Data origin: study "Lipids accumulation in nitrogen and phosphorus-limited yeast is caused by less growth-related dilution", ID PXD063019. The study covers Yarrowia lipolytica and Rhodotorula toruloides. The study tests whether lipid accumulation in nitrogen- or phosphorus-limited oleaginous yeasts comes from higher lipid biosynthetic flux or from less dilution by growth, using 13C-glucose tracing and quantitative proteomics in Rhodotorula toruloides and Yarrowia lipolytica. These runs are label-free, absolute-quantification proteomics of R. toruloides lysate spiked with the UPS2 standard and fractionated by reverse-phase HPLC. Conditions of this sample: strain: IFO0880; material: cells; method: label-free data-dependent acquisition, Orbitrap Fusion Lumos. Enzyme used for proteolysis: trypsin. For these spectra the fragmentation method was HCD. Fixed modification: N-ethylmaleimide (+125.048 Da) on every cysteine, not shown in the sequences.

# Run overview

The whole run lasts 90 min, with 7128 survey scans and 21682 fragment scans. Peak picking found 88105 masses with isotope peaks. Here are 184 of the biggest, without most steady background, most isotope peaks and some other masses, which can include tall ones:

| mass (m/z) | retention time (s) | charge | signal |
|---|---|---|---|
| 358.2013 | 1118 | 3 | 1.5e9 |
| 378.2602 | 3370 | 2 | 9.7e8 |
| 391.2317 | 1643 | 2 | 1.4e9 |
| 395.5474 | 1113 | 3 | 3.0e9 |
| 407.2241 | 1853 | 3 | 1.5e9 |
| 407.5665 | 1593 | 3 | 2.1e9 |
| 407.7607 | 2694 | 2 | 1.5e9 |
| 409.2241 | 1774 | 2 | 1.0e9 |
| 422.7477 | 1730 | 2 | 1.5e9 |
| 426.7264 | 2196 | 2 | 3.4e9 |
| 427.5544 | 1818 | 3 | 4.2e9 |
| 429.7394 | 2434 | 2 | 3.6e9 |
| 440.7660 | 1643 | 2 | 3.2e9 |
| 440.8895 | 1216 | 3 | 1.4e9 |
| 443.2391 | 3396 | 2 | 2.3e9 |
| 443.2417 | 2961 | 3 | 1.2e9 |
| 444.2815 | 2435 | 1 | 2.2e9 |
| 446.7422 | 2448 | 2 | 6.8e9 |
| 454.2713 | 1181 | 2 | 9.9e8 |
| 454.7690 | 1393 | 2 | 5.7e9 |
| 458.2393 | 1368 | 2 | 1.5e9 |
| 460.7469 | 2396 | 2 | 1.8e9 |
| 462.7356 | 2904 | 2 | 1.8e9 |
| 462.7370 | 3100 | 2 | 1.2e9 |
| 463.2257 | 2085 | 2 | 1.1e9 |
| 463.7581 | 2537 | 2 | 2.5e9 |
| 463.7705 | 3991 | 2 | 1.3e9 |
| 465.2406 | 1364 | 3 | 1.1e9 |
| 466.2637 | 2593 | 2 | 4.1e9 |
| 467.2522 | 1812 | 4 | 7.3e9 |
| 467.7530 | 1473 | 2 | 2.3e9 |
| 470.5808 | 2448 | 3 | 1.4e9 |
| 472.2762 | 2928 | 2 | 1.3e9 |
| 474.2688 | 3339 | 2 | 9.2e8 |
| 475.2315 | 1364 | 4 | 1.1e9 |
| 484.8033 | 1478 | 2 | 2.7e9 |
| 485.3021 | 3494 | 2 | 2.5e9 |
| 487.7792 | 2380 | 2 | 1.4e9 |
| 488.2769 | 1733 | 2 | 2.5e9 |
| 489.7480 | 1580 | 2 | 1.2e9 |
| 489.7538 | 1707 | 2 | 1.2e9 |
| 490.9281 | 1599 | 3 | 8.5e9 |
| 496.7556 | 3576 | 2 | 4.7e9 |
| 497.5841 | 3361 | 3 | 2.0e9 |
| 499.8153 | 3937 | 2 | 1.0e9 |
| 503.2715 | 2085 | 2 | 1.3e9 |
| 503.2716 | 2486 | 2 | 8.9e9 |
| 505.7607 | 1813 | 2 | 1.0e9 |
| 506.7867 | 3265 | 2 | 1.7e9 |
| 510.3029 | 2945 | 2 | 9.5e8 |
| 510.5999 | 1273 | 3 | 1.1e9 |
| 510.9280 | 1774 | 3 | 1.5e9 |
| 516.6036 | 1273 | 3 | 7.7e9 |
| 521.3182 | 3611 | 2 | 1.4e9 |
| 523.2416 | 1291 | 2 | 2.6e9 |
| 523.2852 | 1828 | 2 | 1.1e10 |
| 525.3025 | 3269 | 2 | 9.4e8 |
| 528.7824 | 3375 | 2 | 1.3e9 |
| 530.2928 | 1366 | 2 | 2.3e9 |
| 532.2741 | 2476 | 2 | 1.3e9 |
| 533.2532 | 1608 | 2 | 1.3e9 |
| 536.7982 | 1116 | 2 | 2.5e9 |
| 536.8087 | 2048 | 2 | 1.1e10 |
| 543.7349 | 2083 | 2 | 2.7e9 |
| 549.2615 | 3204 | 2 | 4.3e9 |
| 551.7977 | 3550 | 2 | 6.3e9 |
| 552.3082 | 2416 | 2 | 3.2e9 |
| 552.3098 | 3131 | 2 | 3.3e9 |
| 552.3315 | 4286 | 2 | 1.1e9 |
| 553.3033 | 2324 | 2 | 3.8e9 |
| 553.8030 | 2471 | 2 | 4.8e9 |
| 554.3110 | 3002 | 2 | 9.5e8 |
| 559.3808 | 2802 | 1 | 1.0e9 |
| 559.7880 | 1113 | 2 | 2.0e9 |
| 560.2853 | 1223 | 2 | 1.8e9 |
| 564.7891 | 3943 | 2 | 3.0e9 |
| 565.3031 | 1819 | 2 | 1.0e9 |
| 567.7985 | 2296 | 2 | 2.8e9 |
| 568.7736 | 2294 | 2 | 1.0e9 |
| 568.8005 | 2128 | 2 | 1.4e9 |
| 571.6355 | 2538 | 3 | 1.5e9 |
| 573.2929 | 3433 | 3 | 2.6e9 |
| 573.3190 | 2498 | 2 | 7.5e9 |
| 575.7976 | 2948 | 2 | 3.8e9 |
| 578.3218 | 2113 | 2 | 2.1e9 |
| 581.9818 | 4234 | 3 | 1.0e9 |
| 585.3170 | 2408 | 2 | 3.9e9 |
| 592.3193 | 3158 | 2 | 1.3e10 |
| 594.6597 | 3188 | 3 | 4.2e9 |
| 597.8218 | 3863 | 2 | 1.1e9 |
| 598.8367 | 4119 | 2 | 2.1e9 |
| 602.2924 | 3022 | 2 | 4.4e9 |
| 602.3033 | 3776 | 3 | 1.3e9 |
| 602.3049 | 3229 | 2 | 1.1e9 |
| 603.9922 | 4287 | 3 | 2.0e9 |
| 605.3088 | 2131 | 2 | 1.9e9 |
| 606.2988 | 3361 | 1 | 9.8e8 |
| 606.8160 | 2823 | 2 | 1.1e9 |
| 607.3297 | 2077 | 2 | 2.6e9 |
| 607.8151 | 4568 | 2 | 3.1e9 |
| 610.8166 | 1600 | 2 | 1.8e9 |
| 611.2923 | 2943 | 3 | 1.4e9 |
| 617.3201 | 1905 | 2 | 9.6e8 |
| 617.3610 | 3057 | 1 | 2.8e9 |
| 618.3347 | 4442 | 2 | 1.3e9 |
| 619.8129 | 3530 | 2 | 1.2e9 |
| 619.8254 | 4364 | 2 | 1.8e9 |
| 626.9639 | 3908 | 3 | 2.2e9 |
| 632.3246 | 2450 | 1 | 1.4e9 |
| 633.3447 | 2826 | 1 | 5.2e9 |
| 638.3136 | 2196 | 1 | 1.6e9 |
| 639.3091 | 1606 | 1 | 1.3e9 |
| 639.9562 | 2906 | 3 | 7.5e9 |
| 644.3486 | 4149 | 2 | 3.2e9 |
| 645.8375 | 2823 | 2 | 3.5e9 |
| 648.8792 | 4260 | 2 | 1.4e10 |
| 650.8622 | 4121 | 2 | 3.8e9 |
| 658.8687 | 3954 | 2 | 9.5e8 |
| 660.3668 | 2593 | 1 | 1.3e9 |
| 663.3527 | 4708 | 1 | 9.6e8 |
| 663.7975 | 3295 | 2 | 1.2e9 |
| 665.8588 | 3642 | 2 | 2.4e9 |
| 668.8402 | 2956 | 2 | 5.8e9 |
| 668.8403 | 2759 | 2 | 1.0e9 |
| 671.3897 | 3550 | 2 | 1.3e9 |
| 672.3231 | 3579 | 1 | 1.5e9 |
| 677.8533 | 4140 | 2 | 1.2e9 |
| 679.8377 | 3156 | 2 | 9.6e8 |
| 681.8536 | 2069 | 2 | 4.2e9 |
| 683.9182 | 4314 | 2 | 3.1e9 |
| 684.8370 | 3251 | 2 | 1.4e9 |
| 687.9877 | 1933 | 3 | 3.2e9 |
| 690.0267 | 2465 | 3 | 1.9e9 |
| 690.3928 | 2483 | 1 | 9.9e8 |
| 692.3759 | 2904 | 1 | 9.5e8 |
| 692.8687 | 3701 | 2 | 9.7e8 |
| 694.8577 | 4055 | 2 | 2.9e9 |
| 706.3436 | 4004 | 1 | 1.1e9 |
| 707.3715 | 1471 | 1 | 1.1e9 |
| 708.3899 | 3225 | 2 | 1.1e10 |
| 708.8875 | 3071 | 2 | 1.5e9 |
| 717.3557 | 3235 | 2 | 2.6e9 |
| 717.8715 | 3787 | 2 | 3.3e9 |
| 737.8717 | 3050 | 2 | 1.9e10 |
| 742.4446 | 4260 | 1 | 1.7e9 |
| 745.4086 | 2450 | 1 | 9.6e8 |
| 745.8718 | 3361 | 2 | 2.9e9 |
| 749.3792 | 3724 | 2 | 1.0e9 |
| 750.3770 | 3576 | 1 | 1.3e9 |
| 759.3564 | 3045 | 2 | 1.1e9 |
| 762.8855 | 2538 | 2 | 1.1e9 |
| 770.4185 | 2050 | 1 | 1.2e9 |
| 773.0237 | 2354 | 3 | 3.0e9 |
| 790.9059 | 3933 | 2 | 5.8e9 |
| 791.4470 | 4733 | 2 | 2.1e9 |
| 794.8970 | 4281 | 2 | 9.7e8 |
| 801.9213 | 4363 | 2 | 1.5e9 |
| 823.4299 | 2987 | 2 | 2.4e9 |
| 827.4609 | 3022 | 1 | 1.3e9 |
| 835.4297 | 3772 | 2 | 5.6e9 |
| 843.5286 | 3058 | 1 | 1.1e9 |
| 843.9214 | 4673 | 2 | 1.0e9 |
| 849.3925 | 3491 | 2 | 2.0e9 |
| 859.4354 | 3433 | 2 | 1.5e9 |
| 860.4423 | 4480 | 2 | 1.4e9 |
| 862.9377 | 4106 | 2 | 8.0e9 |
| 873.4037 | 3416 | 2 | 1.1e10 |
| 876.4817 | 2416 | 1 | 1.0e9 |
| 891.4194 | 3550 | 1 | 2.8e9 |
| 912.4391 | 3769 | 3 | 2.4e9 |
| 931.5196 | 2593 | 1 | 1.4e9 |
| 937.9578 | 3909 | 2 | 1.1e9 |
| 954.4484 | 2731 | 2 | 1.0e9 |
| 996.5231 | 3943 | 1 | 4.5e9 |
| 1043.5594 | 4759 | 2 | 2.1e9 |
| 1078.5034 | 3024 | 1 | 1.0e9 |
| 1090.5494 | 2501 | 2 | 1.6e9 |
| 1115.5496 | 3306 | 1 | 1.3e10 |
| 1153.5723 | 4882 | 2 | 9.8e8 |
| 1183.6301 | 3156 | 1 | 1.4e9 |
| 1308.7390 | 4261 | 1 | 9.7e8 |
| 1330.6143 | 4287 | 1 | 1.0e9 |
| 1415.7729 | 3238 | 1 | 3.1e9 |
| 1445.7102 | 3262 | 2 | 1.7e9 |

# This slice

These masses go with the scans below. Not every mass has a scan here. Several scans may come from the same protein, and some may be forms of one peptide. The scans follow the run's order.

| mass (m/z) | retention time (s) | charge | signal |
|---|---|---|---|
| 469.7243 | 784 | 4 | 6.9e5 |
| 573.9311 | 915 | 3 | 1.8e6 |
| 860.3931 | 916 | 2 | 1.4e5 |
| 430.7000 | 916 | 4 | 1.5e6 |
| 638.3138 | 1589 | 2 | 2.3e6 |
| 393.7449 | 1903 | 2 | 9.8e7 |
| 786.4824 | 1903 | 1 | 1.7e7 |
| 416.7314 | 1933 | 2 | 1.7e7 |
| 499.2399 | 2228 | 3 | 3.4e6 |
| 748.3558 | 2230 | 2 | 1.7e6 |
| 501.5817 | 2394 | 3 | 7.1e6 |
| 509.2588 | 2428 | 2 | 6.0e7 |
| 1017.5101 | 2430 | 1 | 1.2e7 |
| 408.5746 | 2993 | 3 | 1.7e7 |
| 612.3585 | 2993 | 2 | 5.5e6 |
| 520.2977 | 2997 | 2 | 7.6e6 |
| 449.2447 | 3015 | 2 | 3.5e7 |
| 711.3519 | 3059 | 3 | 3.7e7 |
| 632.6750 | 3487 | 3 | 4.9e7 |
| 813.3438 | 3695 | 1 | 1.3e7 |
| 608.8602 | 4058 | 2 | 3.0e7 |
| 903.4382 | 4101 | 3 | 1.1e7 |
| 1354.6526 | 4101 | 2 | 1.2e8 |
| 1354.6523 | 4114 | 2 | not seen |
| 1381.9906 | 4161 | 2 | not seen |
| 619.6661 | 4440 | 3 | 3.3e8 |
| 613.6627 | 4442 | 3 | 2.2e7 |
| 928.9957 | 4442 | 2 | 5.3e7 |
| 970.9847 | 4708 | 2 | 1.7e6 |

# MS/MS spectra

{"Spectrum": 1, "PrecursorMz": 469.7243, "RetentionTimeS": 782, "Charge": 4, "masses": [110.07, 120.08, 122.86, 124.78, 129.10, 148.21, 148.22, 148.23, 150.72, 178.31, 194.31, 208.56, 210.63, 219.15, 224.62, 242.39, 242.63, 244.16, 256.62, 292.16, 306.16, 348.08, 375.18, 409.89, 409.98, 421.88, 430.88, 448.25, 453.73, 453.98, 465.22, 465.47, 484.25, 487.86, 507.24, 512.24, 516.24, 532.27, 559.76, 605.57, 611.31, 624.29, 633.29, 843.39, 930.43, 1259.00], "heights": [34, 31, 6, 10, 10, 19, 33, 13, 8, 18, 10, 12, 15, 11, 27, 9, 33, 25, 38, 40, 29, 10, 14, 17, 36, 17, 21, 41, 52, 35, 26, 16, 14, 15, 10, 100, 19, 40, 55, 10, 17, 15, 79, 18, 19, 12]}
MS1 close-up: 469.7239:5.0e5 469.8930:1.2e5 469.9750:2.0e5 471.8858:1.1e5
Proposed peptide: RAM(ox)HVFSTSSSHSNSPK
Estimated confidence: 0.99
Fragment ions:
Imm-H: 110.07
Imm-F: 120.08
y_1-H2O: 129.10
y_2: 244.16
b_4++: 256.62
b_5++: 306.16
b_3: 375.18
b_4-CH4SO: 448.25
prec-CH4SO++++: 453.73
prec-CH4SO++++ 13C: 453.98
prec-H2O++++: 465.22
prec-NH3++++: 465.47
a_4: 484.25
y_10-H2O++: 507.24
b_4: 512.24
y_10++: 516.24
y_5: 532.27
y_11++: 559.76
b_5: 611.31
y_12-H2O++: 624.29
y_12++: 633.29
y_8: 843.39
y_9: 930.43

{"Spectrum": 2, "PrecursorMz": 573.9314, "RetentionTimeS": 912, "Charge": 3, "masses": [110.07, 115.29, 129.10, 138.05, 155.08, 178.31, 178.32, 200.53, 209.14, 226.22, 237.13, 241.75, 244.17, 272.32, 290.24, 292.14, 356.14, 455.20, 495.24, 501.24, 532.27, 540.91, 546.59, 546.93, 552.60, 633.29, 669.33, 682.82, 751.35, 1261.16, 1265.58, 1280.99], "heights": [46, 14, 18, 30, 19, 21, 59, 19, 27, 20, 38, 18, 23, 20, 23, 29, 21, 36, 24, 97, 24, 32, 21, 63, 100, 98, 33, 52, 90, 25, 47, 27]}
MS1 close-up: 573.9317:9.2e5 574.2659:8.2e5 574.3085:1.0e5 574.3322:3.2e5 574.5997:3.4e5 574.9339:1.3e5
Relative to scan 1, this peptide measures about 156.10 Da lighter. The peaks in common include that scan's y_2, y_5 and y_12++. Shifted by that mass: scan 1's b_4 to 356.14 (b_3 here), b_5 to 455.20 (b_4 here).
Proposed peptide: AM(ox)HVFSTSSSHSNSPK
Estimated confidence: 0.90
Fragment ions:
Imm-H: 110.07
y_1-H2O: 129.10
b_2-CH4SO: 155.08
y_2: 244.17
b_3-CH4SO: 292.14
b_3: 356.14
b_4: 455.20
y_14+++: 501.24
y_5: 532.27
prec-CH4SO+++: 552.60
y_12++: 633.29
y_6: 669.33
y_13++: 682.82
y_14++: 751.35
y_12: 1265.58

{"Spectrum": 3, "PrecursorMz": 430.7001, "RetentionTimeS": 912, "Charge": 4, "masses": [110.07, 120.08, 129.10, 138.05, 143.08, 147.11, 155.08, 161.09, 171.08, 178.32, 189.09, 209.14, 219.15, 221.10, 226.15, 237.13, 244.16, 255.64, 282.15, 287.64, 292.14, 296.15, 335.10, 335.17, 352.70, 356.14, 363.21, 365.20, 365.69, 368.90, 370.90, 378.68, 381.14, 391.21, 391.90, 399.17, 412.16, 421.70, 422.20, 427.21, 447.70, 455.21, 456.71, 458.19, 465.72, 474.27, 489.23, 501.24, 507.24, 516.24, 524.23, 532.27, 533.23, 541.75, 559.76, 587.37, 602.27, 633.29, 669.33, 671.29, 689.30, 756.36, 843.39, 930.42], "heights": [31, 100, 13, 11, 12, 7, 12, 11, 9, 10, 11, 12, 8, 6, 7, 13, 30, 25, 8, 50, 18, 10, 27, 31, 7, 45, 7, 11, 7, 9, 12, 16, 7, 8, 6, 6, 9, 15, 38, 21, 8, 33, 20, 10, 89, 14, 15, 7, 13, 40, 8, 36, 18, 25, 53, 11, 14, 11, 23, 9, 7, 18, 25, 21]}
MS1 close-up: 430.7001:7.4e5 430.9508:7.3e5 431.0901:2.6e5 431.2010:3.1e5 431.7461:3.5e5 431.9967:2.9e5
Same neutral mass as scan 2, at another charge and at about the same time. Shared peaks include scan 2's b_3, b_4, y_2, y_5, y_6, y_12++ and y_14+++.
Proposed peptide: AM(ox)HVFSTSSSHSNSPK
Estimated confidence: 0.99
Fragment ions:
Imm-H: 110.07
Imm-F: 120.08
y_1-H2O: 129.10
y_1: 147.11
b_2-CH4SO: 155.08
internal ST-CO: 161.09
internal ST-H2O: 171.08
internal ST: 189.09
internal HV-CO: 209.14
y_2-H2O: 226.15
internal HV: 237.13
y_2: 244.16
b_3-CH4SO: 292.14
y_6++: 335.17
b_3: 356.14
y_7++: 378.68
b_4-CH4SO: 391.21
y_8++: 422.20
a_4: 427.21
b_4: 455.21
y_9-H2O++: 456.71
y_9++: 465.72
y_14+++: 501.24
y_10-H2O++: 507.24
y_10++: 516.24
y_5: 532.27
y_11++: 559.76
b_5: 602.27
y_12++: 633.29
y_6: 669.33
b_6-H2O: 671.29
y_7: 756.36
y_8: 843.39
y_9: 930.42

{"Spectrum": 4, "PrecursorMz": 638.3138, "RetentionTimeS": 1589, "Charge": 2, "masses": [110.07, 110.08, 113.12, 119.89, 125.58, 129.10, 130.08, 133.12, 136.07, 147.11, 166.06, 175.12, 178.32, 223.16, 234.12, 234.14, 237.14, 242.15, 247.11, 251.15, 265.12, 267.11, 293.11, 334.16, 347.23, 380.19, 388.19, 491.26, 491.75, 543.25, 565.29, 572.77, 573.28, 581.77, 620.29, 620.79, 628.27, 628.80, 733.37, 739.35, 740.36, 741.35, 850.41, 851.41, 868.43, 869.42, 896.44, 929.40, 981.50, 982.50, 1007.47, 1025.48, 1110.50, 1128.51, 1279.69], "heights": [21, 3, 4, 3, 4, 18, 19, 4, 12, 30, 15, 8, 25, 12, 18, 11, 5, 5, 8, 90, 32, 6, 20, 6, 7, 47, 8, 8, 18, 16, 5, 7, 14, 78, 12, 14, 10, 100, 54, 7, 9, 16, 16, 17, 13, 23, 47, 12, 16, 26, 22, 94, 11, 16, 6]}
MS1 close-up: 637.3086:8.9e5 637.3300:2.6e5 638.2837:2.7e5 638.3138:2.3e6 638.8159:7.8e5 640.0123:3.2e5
Proposed peptide: LHEYPSSDLSK
Estimated confidence: 0.99
Fragment ions:
Imm-H: 110.07
y_1-H2O: 129.10
y_1-NH3: 130.08
Imm-Y: 136.07
y_1: 147.11
a_2: 223.16
y_2: 234.14
b_2: 251.15
internal EY-CO: 265.12
internal EY: 293.11
y_3: 347.23
b_3: 380.19
b_4: 543.25
y_10-H2O++: 572.77
y_10++: 581.77
y_7: 733.37
y_8: 896.44
b_8: 929.40
y_9-H2O: 1007.47
y_9: 1025.48

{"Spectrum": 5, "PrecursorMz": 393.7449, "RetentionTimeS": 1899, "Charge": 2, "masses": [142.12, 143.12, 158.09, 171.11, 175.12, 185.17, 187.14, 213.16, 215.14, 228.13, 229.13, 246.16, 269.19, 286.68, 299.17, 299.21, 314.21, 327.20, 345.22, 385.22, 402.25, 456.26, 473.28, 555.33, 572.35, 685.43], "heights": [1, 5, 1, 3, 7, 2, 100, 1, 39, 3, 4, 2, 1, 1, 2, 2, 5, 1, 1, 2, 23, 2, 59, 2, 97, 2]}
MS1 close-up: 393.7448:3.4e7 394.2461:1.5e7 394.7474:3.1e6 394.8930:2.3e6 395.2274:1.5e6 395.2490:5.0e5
Proposed peptide: TLVAGVAR
Estimated confidence: 0.99
Fragment ions:
internal VA-CO: 143.12
y_1-NH3: 158.09
internal VA: 171.11
y_1: 175.12
internal LV-CO: 185.17
a_2: 187.14
internal LV: 213.16
b_2: 215.14
internal VAG: 228.13
y_2-NH3: 229.13
y_2: 246.16
y_6++: 286.68
internal AGVA: 299.17
b_3: 314.21
internal VAGV: 327.20
y_3: 345.22
y_4-NH3: 385.22
y_4: 402.25
y_5-NH3: 456.26
y_5: 473.28
y_6-NH3: 555.33
y_6: 572.35
y_7: 685.43

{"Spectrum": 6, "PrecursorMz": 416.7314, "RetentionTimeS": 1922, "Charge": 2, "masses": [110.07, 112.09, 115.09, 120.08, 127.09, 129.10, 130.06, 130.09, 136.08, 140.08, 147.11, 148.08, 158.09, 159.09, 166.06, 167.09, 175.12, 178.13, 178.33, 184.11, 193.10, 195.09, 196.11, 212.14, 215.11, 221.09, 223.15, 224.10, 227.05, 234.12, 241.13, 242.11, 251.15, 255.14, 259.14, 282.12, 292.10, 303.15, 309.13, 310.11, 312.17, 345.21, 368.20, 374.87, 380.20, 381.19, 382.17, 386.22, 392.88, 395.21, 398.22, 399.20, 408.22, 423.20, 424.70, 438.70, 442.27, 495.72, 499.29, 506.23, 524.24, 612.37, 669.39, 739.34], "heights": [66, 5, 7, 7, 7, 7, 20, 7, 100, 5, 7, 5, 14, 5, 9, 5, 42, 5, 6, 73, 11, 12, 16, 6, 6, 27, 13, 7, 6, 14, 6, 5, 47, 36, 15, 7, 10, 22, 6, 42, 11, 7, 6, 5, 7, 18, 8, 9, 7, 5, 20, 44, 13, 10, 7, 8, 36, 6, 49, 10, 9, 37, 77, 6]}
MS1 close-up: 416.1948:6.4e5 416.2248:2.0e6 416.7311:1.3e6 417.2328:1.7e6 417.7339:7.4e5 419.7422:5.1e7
Proposed peptide: YGLGPPTK
Estimated confidence: 0.99
Fragment ions:
y_1-H2O: 129.10
y_1-NH3: 130.09
Imm-Y: 136.08
y_1: 147.11
a_2: 193.10
b_2: 221.09
y_3: 345.21
prec-NH3++: 408.22
y_4: 442.27
y_5: 499.29
y_6: 612.37
y_7: 669.39

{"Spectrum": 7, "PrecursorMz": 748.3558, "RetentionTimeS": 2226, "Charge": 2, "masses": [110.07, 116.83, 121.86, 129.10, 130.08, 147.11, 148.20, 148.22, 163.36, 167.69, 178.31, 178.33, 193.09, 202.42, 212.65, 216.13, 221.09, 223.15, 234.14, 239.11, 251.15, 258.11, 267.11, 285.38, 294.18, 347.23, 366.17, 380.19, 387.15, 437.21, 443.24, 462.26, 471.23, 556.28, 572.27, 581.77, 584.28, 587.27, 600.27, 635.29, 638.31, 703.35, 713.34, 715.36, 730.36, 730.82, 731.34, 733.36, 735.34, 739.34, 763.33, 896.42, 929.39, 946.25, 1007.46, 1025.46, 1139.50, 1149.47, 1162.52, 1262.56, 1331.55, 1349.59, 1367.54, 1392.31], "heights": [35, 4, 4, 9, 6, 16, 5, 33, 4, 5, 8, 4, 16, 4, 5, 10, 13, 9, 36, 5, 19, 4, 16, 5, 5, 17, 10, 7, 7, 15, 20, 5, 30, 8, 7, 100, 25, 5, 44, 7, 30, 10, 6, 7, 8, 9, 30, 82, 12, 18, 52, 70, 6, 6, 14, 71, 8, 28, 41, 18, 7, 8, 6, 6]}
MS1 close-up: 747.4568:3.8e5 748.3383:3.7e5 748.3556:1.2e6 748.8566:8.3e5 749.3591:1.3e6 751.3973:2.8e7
Against scan 4, the neutral mass is about 220.08 Da heavier. Recurring here: scan 4's y_1, y_2, y_3, y_7, y_8, y_9 and y_10++. Moved by the same mass: scan 4's b_2 to 471.23 (b_4 here), b_3 to 600.27 (b_5 here), b_4 to 763.33 (b_6 here), b_8 to 1149.47 (b_10 here).
Proposed peptide: GYLHEYPSSDLSK
Estimated confidence: 0.99
Fragment ions:
Imm-H: 110.07
y_1-H2O: 129.10
y_1-NH3: 130.08
y_1: 147.11
a_2: 193.09
y_2-H2O: 216.13
b_2: 221.09
internal LH-CO: 223.15
y_2: 234.14
internal HE-CO: 239.11
internal LH: 251.15
internal HE: 267.11
y_3: 347.23
internal LHE: 380.19
internal PSSD: 387.15
a_4: 443.24
b_4: 471.23
a_5: 572.27
y_10++: 581.77
b_5: 600.27
y_11++: 638.31
y_7-H2O: 715.36
y_7: 733.36
a_6: 735.34
prec-H2O++: 739.34
b_6: 763.33
y_8: 896.42
b_8-H2O: 929.39
y_9-H2O: 1007.46
y_9: 1025.46
b_10: 1149.47
y_10: 1162.52
b_11: 1262.56
b_12: 1349.59

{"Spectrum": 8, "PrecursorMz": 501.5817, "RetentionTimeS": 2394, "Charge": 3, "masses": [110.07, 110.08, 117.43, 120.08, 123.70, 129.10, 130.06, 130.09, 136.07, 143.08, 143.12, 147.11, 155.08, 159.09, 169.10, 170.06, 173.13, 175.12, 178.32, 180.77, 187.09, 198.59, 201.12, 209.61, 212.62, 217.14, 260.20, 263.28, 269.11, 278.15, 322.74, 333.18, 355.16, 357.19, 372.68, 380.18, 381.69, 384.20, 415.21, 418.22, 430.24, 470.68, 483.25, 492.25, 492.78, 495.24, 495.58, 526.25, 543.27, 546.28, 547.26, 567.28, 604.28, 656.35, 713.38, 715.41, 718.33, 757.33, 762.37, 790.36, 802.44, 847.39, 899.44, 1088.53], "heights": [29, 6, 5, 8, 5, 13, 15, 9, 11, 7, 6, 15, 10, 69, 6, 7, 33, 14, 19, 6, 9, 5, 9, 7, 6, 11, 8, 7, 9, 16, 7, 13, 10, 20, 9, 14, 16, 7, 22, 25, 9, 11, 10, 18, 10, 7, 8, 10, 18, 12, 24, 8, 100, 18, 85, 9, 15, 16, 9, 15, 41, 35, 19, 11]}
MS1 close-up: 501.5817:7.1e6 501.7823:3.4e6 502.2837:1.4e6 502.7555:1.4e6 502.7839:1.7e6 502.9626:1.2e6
Proposed peptide: RFNEGWGLQHMK
Estimated confidence: 0.99
Fragment ions:
Imm-H: 110.07
Imm-F: 120.08
y_1-H2O: 129.10
y_1-NH3: 130.09
y_1: 147.11
Imm-W: 159.09
b_3++: 209.61
internal HM: 269.11
y_2: 278.15
y_6++: 357.19
y_3: 415.21
b_3: 418.22
prec-H2O+++: 495.58
y_4-NH3: 526.25
y_4: 543.27
b_4: 547.26
b_5: 604.28
y_5: 656.35
y_6: 713.38
a_6: 762.37
b_6: 790.36
b_7: 847.39
y_7: 899.44
b_9: 1088.53

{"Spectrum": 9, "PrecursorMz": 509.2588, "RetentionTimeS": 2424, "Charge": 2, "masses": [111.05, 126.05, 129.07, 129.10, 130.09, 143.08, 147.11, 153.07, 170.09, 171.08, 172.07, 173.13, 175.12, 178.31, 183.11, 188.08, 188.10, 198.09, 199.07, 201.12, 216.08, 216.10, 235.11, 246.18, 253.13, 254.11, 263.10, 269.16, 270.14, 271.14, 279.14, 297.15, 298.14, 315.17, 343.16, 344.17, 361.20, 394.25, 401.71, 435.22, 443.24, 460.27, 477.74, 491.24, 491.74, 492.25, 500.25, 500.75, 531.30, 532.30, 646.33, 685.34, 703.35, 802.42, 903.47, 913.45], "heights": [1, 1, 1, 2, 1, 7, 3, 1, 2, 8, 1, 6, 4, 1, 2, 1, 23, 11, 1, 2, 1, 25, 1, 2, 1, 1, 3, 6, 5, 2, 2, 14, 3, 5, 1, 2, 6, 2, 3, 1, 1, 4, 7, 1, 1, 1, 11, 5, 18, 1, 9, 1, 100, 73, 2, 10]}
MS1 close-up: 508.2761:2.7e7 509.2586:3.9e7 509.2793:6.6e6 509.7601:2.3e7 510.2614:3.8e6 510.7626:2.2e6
Proposed peptide: NTVGDAVWR
Estimated confidence: 0.99
Fragment ions:
internal TV-CO: 173.13
y_1: 175.12
internal TV-H2O: 183.11
a_2: 188.10
b_2-H2O: 198.09
b_2-NH3: 199.07
internal TV: 201.12
b_2: 216.10
b_3-H2O: 297.15
b_3-NH3: 298.14
b_3: 315.17
internal VGDA: 343.16
y_2-NH3: 344.17
y_2: 361.20
y_7++: 401.71
y_3-NH3: 443.24
y_3: 460.27
prec-H2O++: 500.25
prec-NH3++: 500.75
y_4: 531.30
y_5: 646.33
y_6-H2O: 685.34
y_6: 703.35
y_7: 802.42
y_8: 903.47

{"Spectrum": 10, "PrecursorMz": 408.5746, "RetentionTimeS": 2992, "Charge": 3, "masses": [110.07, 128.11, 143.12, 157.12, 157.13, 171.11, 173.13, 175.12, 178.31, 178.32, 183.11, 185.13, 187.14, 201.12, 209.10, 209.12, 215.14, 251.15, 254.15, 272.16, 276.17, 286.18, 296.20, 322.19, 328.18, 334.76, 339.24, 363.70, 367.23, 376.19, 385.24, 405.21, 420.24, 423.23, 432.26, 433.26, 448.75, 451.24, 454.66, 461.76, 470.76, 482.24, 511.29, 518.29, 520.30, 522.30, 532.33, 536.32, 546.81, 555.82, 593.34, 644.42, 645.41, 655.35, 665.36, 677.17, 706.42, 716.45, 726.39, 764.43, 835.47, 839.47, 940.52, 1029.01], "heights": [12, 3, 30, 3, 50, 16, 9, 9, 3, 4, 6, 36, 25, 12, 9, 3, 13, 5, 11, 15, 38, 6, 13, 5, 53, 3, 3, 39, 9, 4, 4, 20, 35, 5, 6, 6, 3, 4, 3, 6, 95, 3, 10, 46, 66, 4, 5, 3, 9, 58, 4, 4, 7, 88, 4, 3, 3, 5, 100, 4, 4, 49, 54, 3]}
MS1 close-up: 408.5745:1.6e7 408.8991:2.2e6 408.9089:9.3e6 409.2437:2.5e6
Proposed peptide: IAVTLAHLETR
Estimated confidence: 0.99
Fragment ions:
Imm-H: 110.07
internal AV-CO: 143.12
a_2: 157.13
internal AV: 171.11
internal VT-CO: 173.13
y_1: 175.12
internal VT-H2O: 183.11
b_2: 185.13
internal TL-CO: 187.14
internal VT: 201.12
internal AH: 209.10
internal TL: 215.14
internal HL: 251.15
internal AVT-H2O: 254.15
internal AVT: 272.16
y_2: 276.17
internal TLA: 286.18
internal LAH: 322.19
y_5++: 328.18
y_6++: 363.70
b_4-H2O: 367.23
b_4: 385.24
y_3: 405.21
y_7++: 420.24
internal TLAH: 423.23
y_8-H2O++: 461.76
y_8++: 470.76
y_9-H2O++: 511.29
y_4: 518.29
y_9++: 520.30
y_10-H2O++: 546.81
y_10++: 555.82
y_5: 655.35
b_7: 706.42
y_6: 726.39
y_7: 839.47
y_8: 940.52

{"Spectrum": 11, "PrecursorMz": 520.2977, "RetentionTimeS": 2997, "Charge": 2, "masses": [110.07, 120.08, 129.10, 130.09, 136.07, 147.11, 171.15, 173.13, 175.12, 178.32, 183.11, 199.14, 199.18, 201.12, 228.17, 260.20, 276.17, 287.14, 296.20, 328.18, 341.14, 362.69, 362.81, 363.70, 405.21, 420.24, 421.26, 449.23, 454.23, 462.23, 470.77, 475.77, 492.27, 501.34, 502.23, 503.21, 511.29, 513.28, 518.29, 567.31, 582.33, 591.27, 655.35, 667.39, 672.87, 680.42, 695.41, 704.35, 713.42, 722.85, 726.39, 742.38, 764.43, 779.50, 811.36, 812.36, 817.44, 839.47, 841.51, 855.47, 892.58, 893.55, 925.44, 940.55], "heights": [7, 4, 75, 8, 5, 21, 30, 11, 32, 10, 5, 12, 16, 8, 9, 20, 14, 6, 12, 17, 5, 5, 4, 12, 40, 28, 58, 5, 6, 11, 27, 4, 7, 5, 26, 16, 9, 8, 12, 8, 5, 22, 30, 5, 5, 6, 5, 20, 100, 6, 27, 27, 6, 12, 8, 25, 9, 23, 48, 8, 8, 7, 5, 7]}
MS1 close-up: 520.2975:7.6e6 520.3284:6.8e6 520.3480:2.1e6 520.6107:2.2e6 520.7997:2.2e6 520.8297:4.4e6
Relative to scan 10, this peptide measures about 184.12 Da lighter. Shared peaks include that scan's y_4, y_5, y_5++, y_6, y_6++, y_7, y_7++ and y_8++. Moved by the same mass: that scan's b_4 to 201.12 (b_2 here).
Proposed peptide: VTLAHLETR
Estimated confidence: 0.99
Fragment ions:
Imm-H: 110.07
a_2: 173.13
y_1: 175.12
b_2-H2O: 183.11
b_2: 201.12
y_2: 276.17
b_3-H2O: 296.20
y_5++: 328.18
y_6++: 363.70
y_3: 405.21
y_7++: 420.24
y_8++: 470.77
prec-H2O++: 511.29
y_4: 518.29
y_5: 655.35
y_6: 726.39
b_7: 764.43
y_7: 839.47

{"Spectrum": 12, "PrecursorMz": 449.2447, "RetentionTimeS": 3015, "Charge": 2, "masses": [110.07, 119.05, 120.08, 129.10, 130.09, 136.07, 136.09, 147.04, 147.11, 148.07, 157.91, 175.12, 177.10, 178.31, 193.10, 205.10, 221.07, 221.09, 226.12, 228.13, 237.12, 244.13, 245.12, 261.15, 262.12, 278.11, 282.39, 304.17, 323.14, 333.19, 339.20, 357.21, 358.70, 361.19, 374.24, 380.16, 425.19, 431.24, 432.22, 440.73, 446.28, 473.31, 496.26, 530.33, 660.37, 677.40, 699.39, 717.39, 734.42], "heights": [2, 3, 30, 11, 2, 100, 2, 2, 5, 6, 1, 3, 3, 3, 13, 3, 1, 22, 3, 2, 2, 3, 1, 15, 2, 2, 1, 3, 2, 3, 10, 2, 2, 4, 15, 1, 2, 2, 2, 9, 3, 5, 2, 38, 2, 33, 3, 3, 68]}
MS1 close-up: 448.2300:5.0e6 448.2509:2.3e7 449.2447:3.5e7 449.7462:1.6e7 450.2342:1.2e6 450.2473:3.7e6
Proposed peptide: YGFGVLNK
Estimated confidence: 0.99
Fragment ions:
Imm-F: 120.08
y_1-H2O: 129.10
y_1-NH3: 130.09
Imm-Y: 136.07
y_1: 147.11
internal GF-CO: 177.10
a_2: 193.10
internal GF: 205.10
b_2: 221.09
internal LN: 228.13
y_2-NH3: 244.13
y_2: 261.15
internal GFG: 262.12
internal FGV: 304.17
y_6++: 339.20
y_3-NH3: 357.21
internal GFGV: 361.19
y_3: 374.24
b_4: 425.19
prec-NH3++: 440.73
y_4: 473.31
y_5: 530.33
y_6-NH3: 660.37
y_6: 677.40
y_7-NH3: 717.39
y_7: 734.42

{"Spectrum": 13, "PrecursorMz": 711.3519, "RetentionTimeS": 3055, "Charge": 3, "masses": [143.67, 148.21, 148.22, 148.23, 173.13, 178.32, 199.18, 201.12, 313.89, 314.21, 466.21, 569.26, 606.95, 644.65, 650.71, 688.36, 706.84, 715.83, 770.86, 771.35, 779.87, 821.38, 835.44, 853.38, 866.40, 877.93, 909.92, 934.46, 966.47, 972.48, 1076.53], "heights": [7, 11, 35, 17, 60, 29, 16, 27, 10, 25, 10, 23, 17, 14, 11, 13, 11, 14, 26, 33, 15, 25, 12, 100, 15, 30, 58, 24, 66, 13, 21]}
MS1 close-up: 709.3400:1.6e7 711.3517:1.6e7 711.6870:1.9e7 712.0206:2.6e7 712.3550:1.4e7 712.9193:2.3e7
Proposed peptide: SIIIM(ox)QQNSEHFEEGVVR
Estimated confidence: 0.90
Fragment ions:
a_2: 173.13
b_2: 201.12
b_3: 314.21
y_15+++: 606.95
y_16+++: 644.65
y_6: 688.36
y_12-H2O++: 706.84
y_12++: 715.83
y_13-H2O++: 770.86
y_13-NH3++: 771.35
y_13++: 779.87
y_14-CH4SO++: 821.38
y_7: 835.44
y_14++: 853.38
y_15-CH4SO++: 877.93
y_15++: 909.92
y_16-CH4SO++: 934.46
y_16++: 966.47
y_8: 972.48

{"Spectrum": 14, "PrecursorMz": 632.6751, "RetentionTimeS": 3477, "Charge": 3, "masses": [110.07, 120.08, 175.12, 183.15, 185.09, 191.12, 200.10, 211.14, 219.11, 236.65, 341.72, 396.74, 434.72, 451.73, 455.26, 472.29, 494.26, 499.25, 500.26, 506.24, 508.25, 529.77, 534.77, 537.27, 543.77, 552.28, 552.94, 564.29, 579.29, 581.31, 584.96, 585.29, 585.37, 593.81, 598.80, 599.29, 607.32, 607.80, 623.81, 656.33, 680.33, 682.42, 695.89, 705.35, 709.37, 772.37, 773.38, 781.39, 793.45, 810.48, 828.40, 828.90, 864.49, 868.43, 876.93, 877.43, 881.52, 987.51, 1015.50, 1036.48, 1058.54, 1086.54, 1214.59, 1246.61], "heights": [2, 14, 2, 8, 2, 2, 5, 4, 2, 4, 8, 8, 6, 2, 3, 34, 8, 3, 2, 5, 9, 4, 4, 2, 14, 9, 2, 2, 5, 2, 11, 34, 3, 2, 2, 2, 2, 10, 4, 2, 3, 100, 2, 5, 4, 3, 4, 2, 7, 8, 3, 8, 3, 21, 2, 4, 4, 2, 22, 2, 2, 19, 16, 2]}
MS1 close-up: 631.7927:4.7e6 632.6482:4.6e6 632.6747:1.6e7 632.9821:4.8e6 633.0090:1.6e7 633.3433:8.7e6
Proposed peptide: SPSPHPPPAFAQPIPLSR
Estimated confidence: 0.99
Fragment ions:
Imm-H: 110.07
Imm-F: 120.08
y_1: 175.12
internal PI-CO: 183.15
b_2: 185.09
internal AF-CO: 191.12
internal AQ: 200.10
internal PI: 211.14
internal AF: 219.11
y_4++: 236.65
y_6++: 341.72
y_7-H2O++: 396.74
b_9++: 434.72
y_4-NH3: 455.26
y_4: 472.29
b_10-H2O++: 499.25
b_5: 506.24
b_10++: 508.25
b_11-H2O++: 534.77
b_11++: 543.77
internal PPPAFA: 581.31
y_5: 585.37
b_12-H2O++: 598.80
b_12-NH3++: 599.29
b_12++: 607.80
b_13++: 656.33
y_6: 682.42
y_13++: 695.89
y_7-NH3: 793.45
y_7: 810.48
y_8-NH3: 864.49
b_9: 868.43
y_8: 881.52
a_10: 987.51
b_10: 1015.50
a_11: 1058.54
b_11: 1086.54
b_12: 1214.59

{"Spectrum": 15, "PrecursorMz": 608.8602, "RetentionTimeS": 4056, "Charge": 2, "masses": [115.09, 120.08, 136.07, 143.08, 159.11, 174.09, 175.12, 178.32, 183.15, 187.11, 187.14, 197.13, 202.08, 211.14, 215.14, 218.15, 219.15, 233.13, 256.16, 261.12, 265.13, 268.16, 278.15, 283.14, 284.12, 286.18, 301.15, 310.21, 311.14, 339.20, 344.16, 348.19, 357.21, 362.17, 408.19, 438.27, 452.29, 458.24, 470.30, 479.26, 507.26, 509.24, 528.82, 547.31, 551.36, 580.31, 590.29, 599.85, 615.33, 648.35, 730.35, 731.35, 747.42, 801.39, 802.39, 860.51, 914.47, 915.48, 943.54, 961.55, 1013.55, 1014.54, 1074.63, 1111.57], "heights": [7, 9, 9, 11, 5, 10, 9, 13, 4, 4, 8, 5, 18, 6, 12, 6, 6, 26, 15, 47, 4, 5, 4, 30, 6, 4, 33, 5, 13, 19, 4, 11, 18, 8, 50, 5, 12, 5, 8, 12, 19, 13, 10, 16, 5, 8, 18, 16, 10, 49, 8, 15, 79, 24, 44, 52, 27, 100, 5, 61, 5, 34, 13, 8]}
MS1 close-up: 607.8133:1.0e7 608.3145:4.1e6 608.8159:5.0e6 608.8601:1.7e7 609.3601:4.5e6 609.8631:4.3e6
Proposed peptide: AALTLVTSLEAK
Estimated confidence: 0.99
Fragment ions:
a_2: 115.09
b_2: 143.08
y_2: 218.15
b_3: 256.16
internal ALT-H2O: 268.16
internal ALT: 286.18
b_4-H2O: 339.20
b_4: 357.21
b_5-H2O: 452.29
b_5: 470.30
y_10-H2O++: 528.82
y_5: 547.31
prec-H2O++: 599.85
y_6: 648.35
y_7: 747.42
y_8: 860.51
y_9-H2O: 943.54
y_9: 961.55
y_10: 1074.63

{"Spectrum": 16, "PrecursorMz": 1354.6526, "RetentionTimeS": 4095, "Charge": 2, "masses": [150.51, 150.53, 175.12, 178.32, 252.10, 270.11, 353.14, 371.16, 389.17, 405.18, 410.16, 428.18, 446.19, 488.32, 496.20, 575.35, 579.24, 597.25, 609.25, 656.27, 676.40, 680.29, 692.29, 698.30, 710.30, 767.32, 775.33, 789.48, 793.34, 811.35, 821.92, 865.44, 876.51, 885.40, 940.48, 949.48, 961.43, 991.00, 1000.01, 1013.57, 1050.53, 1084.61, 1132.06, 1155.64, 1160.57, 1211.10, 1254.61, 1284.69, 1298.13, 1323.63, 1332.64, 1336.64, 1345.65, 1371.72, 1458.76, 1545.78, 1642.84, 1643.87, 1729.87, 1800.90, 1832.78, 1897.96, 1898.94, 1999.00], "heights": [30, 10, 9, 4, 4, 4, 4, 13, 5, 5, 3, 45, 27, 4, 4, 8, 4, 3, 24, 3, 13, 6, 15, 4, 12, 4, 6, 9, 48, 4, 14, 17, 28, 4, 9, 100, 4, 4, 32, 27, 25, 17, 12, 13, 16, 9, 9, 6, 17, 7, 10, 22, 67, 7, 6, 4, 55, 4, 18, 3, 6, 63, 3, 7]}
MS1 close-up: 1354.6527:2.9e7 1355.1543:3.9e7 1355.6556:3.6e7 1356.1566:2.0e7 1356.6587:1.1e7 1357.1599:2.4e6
Proposed peptide: (ac)-ASSTGYTTPASPSSSEAAHSLTSSLLR
Estimated confidence: 0.99
Fragment ions:
y_1: 175.12
b_3-H2O: 270.11
b_4-H2O: 371.16
b_4: 389.17
b_5-H2O: 428.18
b_5: 446.19
y_4: 488.32
y_5: 575.35
b_6: 609.25
y_6: 676.40
b_7-H2O: 692.29
b_7: 710.30
y_7: 789.48
b_8-H2O: 793.34
b_8: 811.35
y_16++: 821.92
y_17++: 865.44
y_8: 876.51
y_19-H2O++: 940.48
y_19++: 949.48
b_10-H2O: 961.43
y_20-H2O++: 991.00
y_20++: 1000.01
y_9: 1013.57
y_21++: 1050.53
y_10: 1084.61
y_22++: 1132.06
y_11: 1155.64
y_23++: 1160.57
y_24++: 1211.10
y_25++: 1254.61
y_12: 1284.69
y_26++: 1298.13
prec-H2O++: 1345.65
y_13: 1371.72
y_14: 1458.76
y_15: 1545.78
y_16: 1642.84
y_17: 1729.87
y_18: 1800.90
b_19: 1832.78
y_19: 1897.96
y_20: 1999.00

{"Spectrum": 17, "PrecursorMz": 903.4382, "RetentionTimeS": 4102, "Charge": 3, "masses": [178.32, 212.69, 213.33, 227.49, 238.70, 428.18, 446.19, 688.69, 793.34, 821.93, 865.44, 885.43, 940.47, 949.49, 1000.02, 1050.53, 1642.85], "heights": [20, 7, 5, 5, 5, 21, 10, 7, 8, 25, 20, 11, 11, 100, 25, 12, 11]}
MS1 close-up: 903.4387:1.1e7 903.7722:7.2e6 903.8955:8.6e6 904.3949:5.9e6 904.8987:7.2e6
Same neutral mass as scan 16, at another charge and at about the same time. Recurring here: that scan's b_5, y_16, y_16++, y_17++, y_19++, y_20++ and y_21++.
Proposed peptide: (ac)-ASSTGYTTPASPSSSEAAHSLTSSLLR
Estimated confidence: 0.60
Fragment ions:
b_5-H2O: 428.18
b_5: 446.19
b_8-H2O: 793.34
y_16++: 821.93
y_17++: 865.44
y_19++: 949.49
y_20++: 1000.02
y_21++: 1050.53
y_16: 1642.85

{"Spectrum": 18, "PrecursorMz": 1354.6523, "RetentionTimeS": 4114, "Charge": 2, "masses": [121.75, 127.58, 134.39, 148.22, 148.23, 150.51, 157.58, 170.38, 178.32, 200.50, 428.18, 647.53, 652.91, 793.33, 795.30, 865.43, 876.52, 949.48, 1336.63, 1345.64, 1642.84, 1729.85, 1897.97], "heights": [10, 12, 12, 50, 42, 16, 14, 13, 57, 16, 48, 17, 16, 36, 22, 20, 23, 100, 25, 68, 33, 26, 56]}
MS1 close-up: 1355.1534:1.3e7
Same precursor as scan 16 and at about the same time. Recurring here: that scan's y_8, y_16, y_17, y_17++, y_19 and y_19++.
Proposed peptide: (ac)-ASSTGYTTPASPSSSEAAHSLTSSLLR
Estimated confidence: 0.60
Fragment ions:
b_5-H2O: 428.18
b_8-H2O: 793.33
y_17++: 865.43
y_8: 876.52
y_19++: 949.48
prec-H2O++: 1345.64
y_16: 1642.84
y_17: 1729.85
y_19: 1897.97

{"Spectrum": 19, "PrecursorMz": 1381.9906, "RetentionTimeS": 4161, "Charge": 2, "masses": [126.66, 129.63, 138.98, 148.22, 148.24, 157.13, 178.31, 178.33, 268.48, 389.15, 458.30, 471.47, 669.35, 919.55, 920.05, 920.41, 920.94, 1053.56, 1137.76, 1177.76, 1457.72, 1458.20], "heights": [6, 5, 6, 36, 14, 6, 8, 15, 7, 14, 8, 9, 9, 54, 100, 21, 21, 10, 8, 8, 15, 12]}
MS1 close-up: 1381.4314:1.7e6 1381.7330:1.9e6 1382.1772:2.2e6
Proposed peptide: no reliable match

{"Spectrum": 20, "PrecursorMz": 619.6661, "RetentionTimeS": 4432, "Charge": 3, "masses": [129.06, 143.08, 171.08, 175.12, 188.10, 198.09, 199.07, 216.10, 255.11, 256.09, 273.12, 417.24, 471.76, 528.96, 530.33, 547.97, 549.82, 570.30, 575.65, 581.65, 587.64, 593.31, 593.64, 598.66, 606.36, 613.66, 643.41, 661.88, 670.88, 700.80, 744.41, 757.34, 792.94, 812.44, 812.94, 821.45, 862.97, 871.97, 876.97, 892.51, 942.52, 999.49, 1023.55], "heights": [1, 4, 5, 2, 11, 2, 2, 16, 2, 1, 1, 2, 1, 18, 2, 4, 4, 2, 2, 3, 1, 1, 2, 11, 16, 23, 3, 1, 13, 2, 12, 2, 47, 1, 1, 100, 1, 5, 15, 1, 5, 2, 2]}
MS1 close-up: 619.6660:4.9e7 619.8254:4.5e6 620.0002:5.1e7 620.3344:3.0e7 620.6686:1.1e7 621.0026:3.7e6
Proposed peptide: NTGPFELRPSDILIER
Estimated confidence: 0.99
Fragment ions:
y_1: 175.12
a_2: 188.10
b_2-H2O: 198.09
b_2-NH3: 199.07
b_2: 216.10
b_3-H2O: 255.11
b_3-NH3: 256.09
b_3: 273.12
y_3: 417.24
y_13+++: 528.96
y_4: 530.33
y_14+++: 547.97
y_9++: 549.82
y_15+++: 581.65
y_10++: 606.36
prec-H2O+++: 613.66
y_5: 643.41
y_11-H2O++: 661.88
y_11++: 670.88
y_12++: 744.41
y_13++: 792.94
y_14-H2O++: 812.44
y_14-NH3++: 812.94
y_14++: 821.45
y_15-H2O++: 862.97
y_15++: 871.97
y_8: 942.52

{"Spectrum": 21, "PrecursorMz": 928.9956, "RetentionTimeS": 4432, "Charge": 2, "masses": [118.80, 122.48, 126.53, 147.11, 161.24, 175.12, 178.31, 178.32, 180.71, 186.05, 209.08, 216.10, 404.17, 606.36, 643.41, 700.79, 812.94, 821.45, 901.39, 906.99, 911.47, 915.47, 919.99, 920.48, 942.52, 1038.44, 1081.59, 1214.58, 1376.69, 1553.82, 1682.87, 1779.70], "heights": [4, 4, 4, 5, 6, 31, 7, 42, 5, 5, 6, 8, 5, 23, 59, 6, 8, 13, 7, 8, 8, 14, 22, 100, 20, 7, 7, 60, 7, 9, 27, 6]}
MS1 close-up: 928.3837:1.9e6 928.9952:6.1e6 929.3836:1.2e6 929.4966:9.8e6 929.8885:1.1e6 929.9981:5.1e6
Same neutral mass as scan 20, at another charge and at about the same time. Shared peaks include scan 20's b_2, y_1, y_5, y_8, y_10++ and y_14++.
Proposed peptide: NTGPFELRPSDILIER
Estimated confidence: 0.90
Fragment ions:
y_1: 175.12
b_2: 216.10
y_10++: 606.36
y_5: 643.41
y_14-NH3++: 812.94
y_14++: 821.45
b_8: 915.47
prec-H2O++: 919.99
prec-NH3++: 920.48
y_8: 942.52
y_9-NH3: 1081.59
b_11: 1214.58
b_14: 1553.82
b_15: 1682.87

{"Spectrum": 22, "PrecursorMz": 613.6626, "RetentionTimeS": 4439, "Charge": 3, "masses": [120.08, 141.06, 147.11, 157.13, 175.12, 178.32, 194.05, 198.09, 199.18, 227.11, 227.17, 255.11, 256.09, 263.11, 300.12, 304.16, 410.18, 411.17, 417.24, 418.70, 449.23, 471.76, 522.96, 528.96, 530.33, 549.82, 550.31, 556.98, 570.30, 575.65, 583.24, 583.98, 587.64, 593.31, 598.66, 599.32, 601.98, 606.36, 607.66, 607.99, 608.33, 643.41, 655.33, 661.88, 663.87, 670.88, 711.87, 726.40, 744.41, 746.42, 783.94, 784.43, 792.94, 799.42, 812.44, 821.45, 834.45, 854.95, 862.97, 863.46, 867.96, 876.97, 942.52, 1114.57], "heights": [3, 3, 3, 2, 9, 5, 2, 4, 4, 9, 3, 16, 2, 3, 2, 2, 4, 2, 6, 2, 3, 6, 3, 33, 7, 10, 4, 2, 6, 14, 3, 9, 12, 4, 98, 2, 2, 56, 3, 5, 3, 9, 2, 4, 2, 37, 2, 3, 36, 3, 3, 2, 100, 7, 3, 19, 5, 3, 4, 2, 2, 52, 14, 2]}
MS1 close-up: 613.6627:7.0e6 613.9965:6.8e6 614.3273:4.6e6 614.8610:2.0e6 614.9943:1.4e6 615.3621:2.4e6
Relative to scan 20, this peptide measures about 18.01 Da lighter. The peaks in common include that scan's y_8, y_9++, y_10++, y_11++, y_12++, y_13++, y_13+++ and y_14++. Moved by the same mass, divided by the ion's charge: that scan's b_2 to 198.09, b_3 to 255.11, y_15++ to 862.97, y_15+++ to 575.65.
Proposed peptide: NT(-h2o)GPFELRPSDILIER
Estimated confidence: 0.90
Fragment ions:
Imm-F: 120.08
internal T(-h2o)G: 141.06
y_1: 175.12
b_2: 198.09
internal IL-CO: 199.18
a_3: 227.11
internal IL: 227.17
b_3: 255.11
internal PSD: 300.12
y_2: 304.16
y_3: 417.24
b_8++: 449.23
y_8++: 471.76
y_13+++: 528.96
y_4: 530.33
y_9++: 549.82
y_15+++: 575.65
y_10++: 606.36
prec-H2O+++: 607.66
prec-NH3+++: 607.99
y_5: 643.41
b_12++: 655.33
y_11-H2O++: 661.88
y_11++: 670.88
b_13++: 711.87
y_12++: 744.41
y_13-H2O++: 783.94
y_13-NH3++: 784.43
y_13++: 792.94
y_14-H2O++: 812.44
y_14++: 821.45
y_15++: 862.97
y_8: 942.52

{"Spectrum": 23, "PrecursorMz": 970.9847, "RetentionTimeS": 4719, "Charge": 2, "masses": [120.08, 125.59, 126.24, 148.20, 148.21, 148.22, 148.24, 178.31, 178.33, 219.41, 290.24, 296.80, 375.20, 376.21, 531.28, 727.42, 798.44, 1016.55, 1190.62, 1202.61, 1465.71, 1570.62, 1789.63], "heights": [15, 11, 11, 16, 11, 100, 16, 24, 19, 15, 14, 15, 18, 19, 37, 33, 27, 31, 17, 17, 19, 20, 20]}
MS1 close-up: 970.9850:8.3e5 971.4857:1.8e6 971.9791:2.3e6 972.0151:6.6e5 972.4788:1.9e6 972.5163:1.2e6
Proposed peptide: VLTFDYGEFAPVAPEGTK
Estimated confidence: 0.60
Fragment ions:
Imm-F: 120.08
y_5: 531.28
y_8: 798.44
y_10: 1016.55
y_12: 1202.61

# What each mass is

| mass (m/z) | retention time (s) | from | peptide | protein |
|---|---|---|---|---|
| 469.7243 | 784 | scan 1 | RAM(ox)HVFSTSSSHSNSPK | Homocysteine S-methyltransferase (A0A0K3CMF6) |
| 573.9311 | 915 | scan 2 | AM(ox)HVFSTSSSHSNSPK | Homocysteine S-methyltransferase (A0A0K3CMF6) |
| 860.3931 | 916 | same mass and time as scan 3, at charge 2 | AM(ox)HVFSTSSSHSNSPK | Homocysteine S-methyltransferase (A0A0K3CMF6) |
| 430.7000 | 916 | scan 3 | AM(ox)HVFSTSSSHSNSPK | Homocysteine S-methyltransferase (A0A0K3CMF6) |
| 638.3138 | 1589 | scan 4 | LHEYPSSDLSK | PH domain-containing protein (A0A0K3CQ73) |
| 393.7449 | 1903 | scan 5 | TLVAGVAR | Cystathionine beta-lyase (A0A0K3C736) |
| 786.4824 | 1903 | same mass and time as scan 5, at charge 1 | TLVAGVAR | Cystathionine beta-lyase (A0A0K3C736) |
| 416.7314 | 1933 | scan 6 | YGLGPPTK | RNA helicase (A0A0K3CK05) |
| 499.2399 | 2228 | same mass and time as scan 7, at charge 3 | GYLHEYPSSDLSK | PH domain-containing protein (A0A0K3CQ73) |
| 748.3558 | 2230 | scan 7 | GYLHEYPSSDLSK | PH domain-containing protein (A0A0K3CQ73) |
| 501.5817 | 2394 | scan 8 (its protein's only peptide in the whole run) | RFNEGWGLQHMK | CDP-diacylglycerol--glycerol-3-phosphate 3-phosphatidyltransferase (A0A2T0AGP1) (rests on one peptide) |
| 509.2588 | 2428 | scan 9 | NTVGDAVWR | FGENESH: predicted gene_9.403 protein (A0A0K3CPT3) |
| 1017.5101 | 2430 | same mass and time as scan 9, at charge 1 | NTVGDAVWR | FGENESH: predicted gene_9.403 protein (A0A0K3CPT3) |
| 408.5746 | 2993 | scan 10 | IAVTLAHLETR | Protein HIR (A0A0K3CGS3) |
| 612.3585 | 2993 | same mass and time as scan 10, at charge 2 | IAVTLAHLETR | Protein HIR (A0A0K3CGS3) |
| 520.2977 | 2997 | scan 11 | VTLAHLETR | Protein HIR (A0A0K3CGS3) |
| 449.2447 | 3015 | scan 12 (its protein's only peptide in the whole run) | YGFGVLNK | DNA ligase (A0A511KLK4) (rests on one peptide) |
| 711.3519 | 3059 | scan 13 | SIIIM(ox)QQNSEHFEEGVVR | PH domain-containing protein (A0A0K3CQ73) |
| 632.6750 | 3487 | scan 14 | SPSPHPPPAFAQPIPLSR | RNA helicase (A0A0K3CK05) |
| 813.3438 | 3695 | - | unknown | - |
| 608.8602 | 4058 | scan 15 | AALTLVTSLEAK | FGENESH: predicted gene_9.403 protein (A0A0K3CPT3) |
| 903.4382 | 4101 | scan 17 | (ac)-ASSTGYTTPASPSSSEAAHSLTSSLLR (uncertain) | Cystathionine beta-lyase (A0A0K3C736), if the peptide is right |
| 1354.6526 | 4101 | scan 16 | (ac)-ASSTGYTTPASPSSSEAAHSLTSSLLR | Cystathionine beta-lyase (A0A0K3C736) |
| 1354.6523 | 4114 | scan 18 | (ac)-ASSTGYTTPASPSSSEAAHSLTSSLLR (uncertain) | Cystathionine beta-lyase (A0A0K3C736), if the peptide is right |
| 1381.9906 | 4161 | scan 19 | unknown | - |
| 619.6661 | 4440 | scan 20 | NTGPFELRPSDILIER | PH domain-containing protein (A0A0K3CQ73) |
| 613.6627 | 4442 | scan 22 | NT(-h2o)GPFELRPSDILIER | PH domain-containing protein (A0A0K3CQ73) |
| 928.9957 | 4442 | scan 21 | NTGPFELRPSDILIER | PH domain-containing protein (A0A0K3CQ73) |
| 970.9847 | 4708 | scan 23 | VLTFDYGEFAPVAPEGTK (uncertain) | Protein HIR (A0A0K3CGS3), if the peptide is right |

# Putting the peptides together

- Scans 1, 2 and 3: 2 peptides of Homocysteine S-methyltransferase (FGENESH: predicted gene_8.62, A0A0K3CMF6). These scans cover residues 231-247 of its 419 residues.
- Scans 4, 7, 13, 20, 21 and 22: 4 peptides of PH domain-containing protein (FGENESH: predicted gene_16.40, A0A0K3CQ73). These scans cover residues 37-52, 220-237 and 339-351 of its 633 residues.
- Scans 5 and 16: 2 peptides of Cystathionine beta-lyase (FGENESH: predicted gene_1.343, A0A0K3C736). These scans cover residues 2-28 and 713-720 of its 2165 residues. Scans 17 and 18 may belong here too.
- Scans 6 and 14: 2 peptides of RNA helicase (FGENESH: predicted gene_6.329, A0A0K3CK05). These scans cover residues 346-363 and 585-592 of its 1057 residues.
- Scans 9 and 15: 2 peptides of FGENESH: predicted gene_9.403 protein (FGENESH: predicted gene_9.403, A0A0K3CPT3). These scans cover residues 412-420 and 435-446 of its 546 residues.
- Scans 10 and 11: 2 peptides of Protein HIR (FGENESH: predicted gene_6.533, A0A0K3CGS3). These scans cover residues 896-906 of its 1004 residues. Scan 23 may belong here too.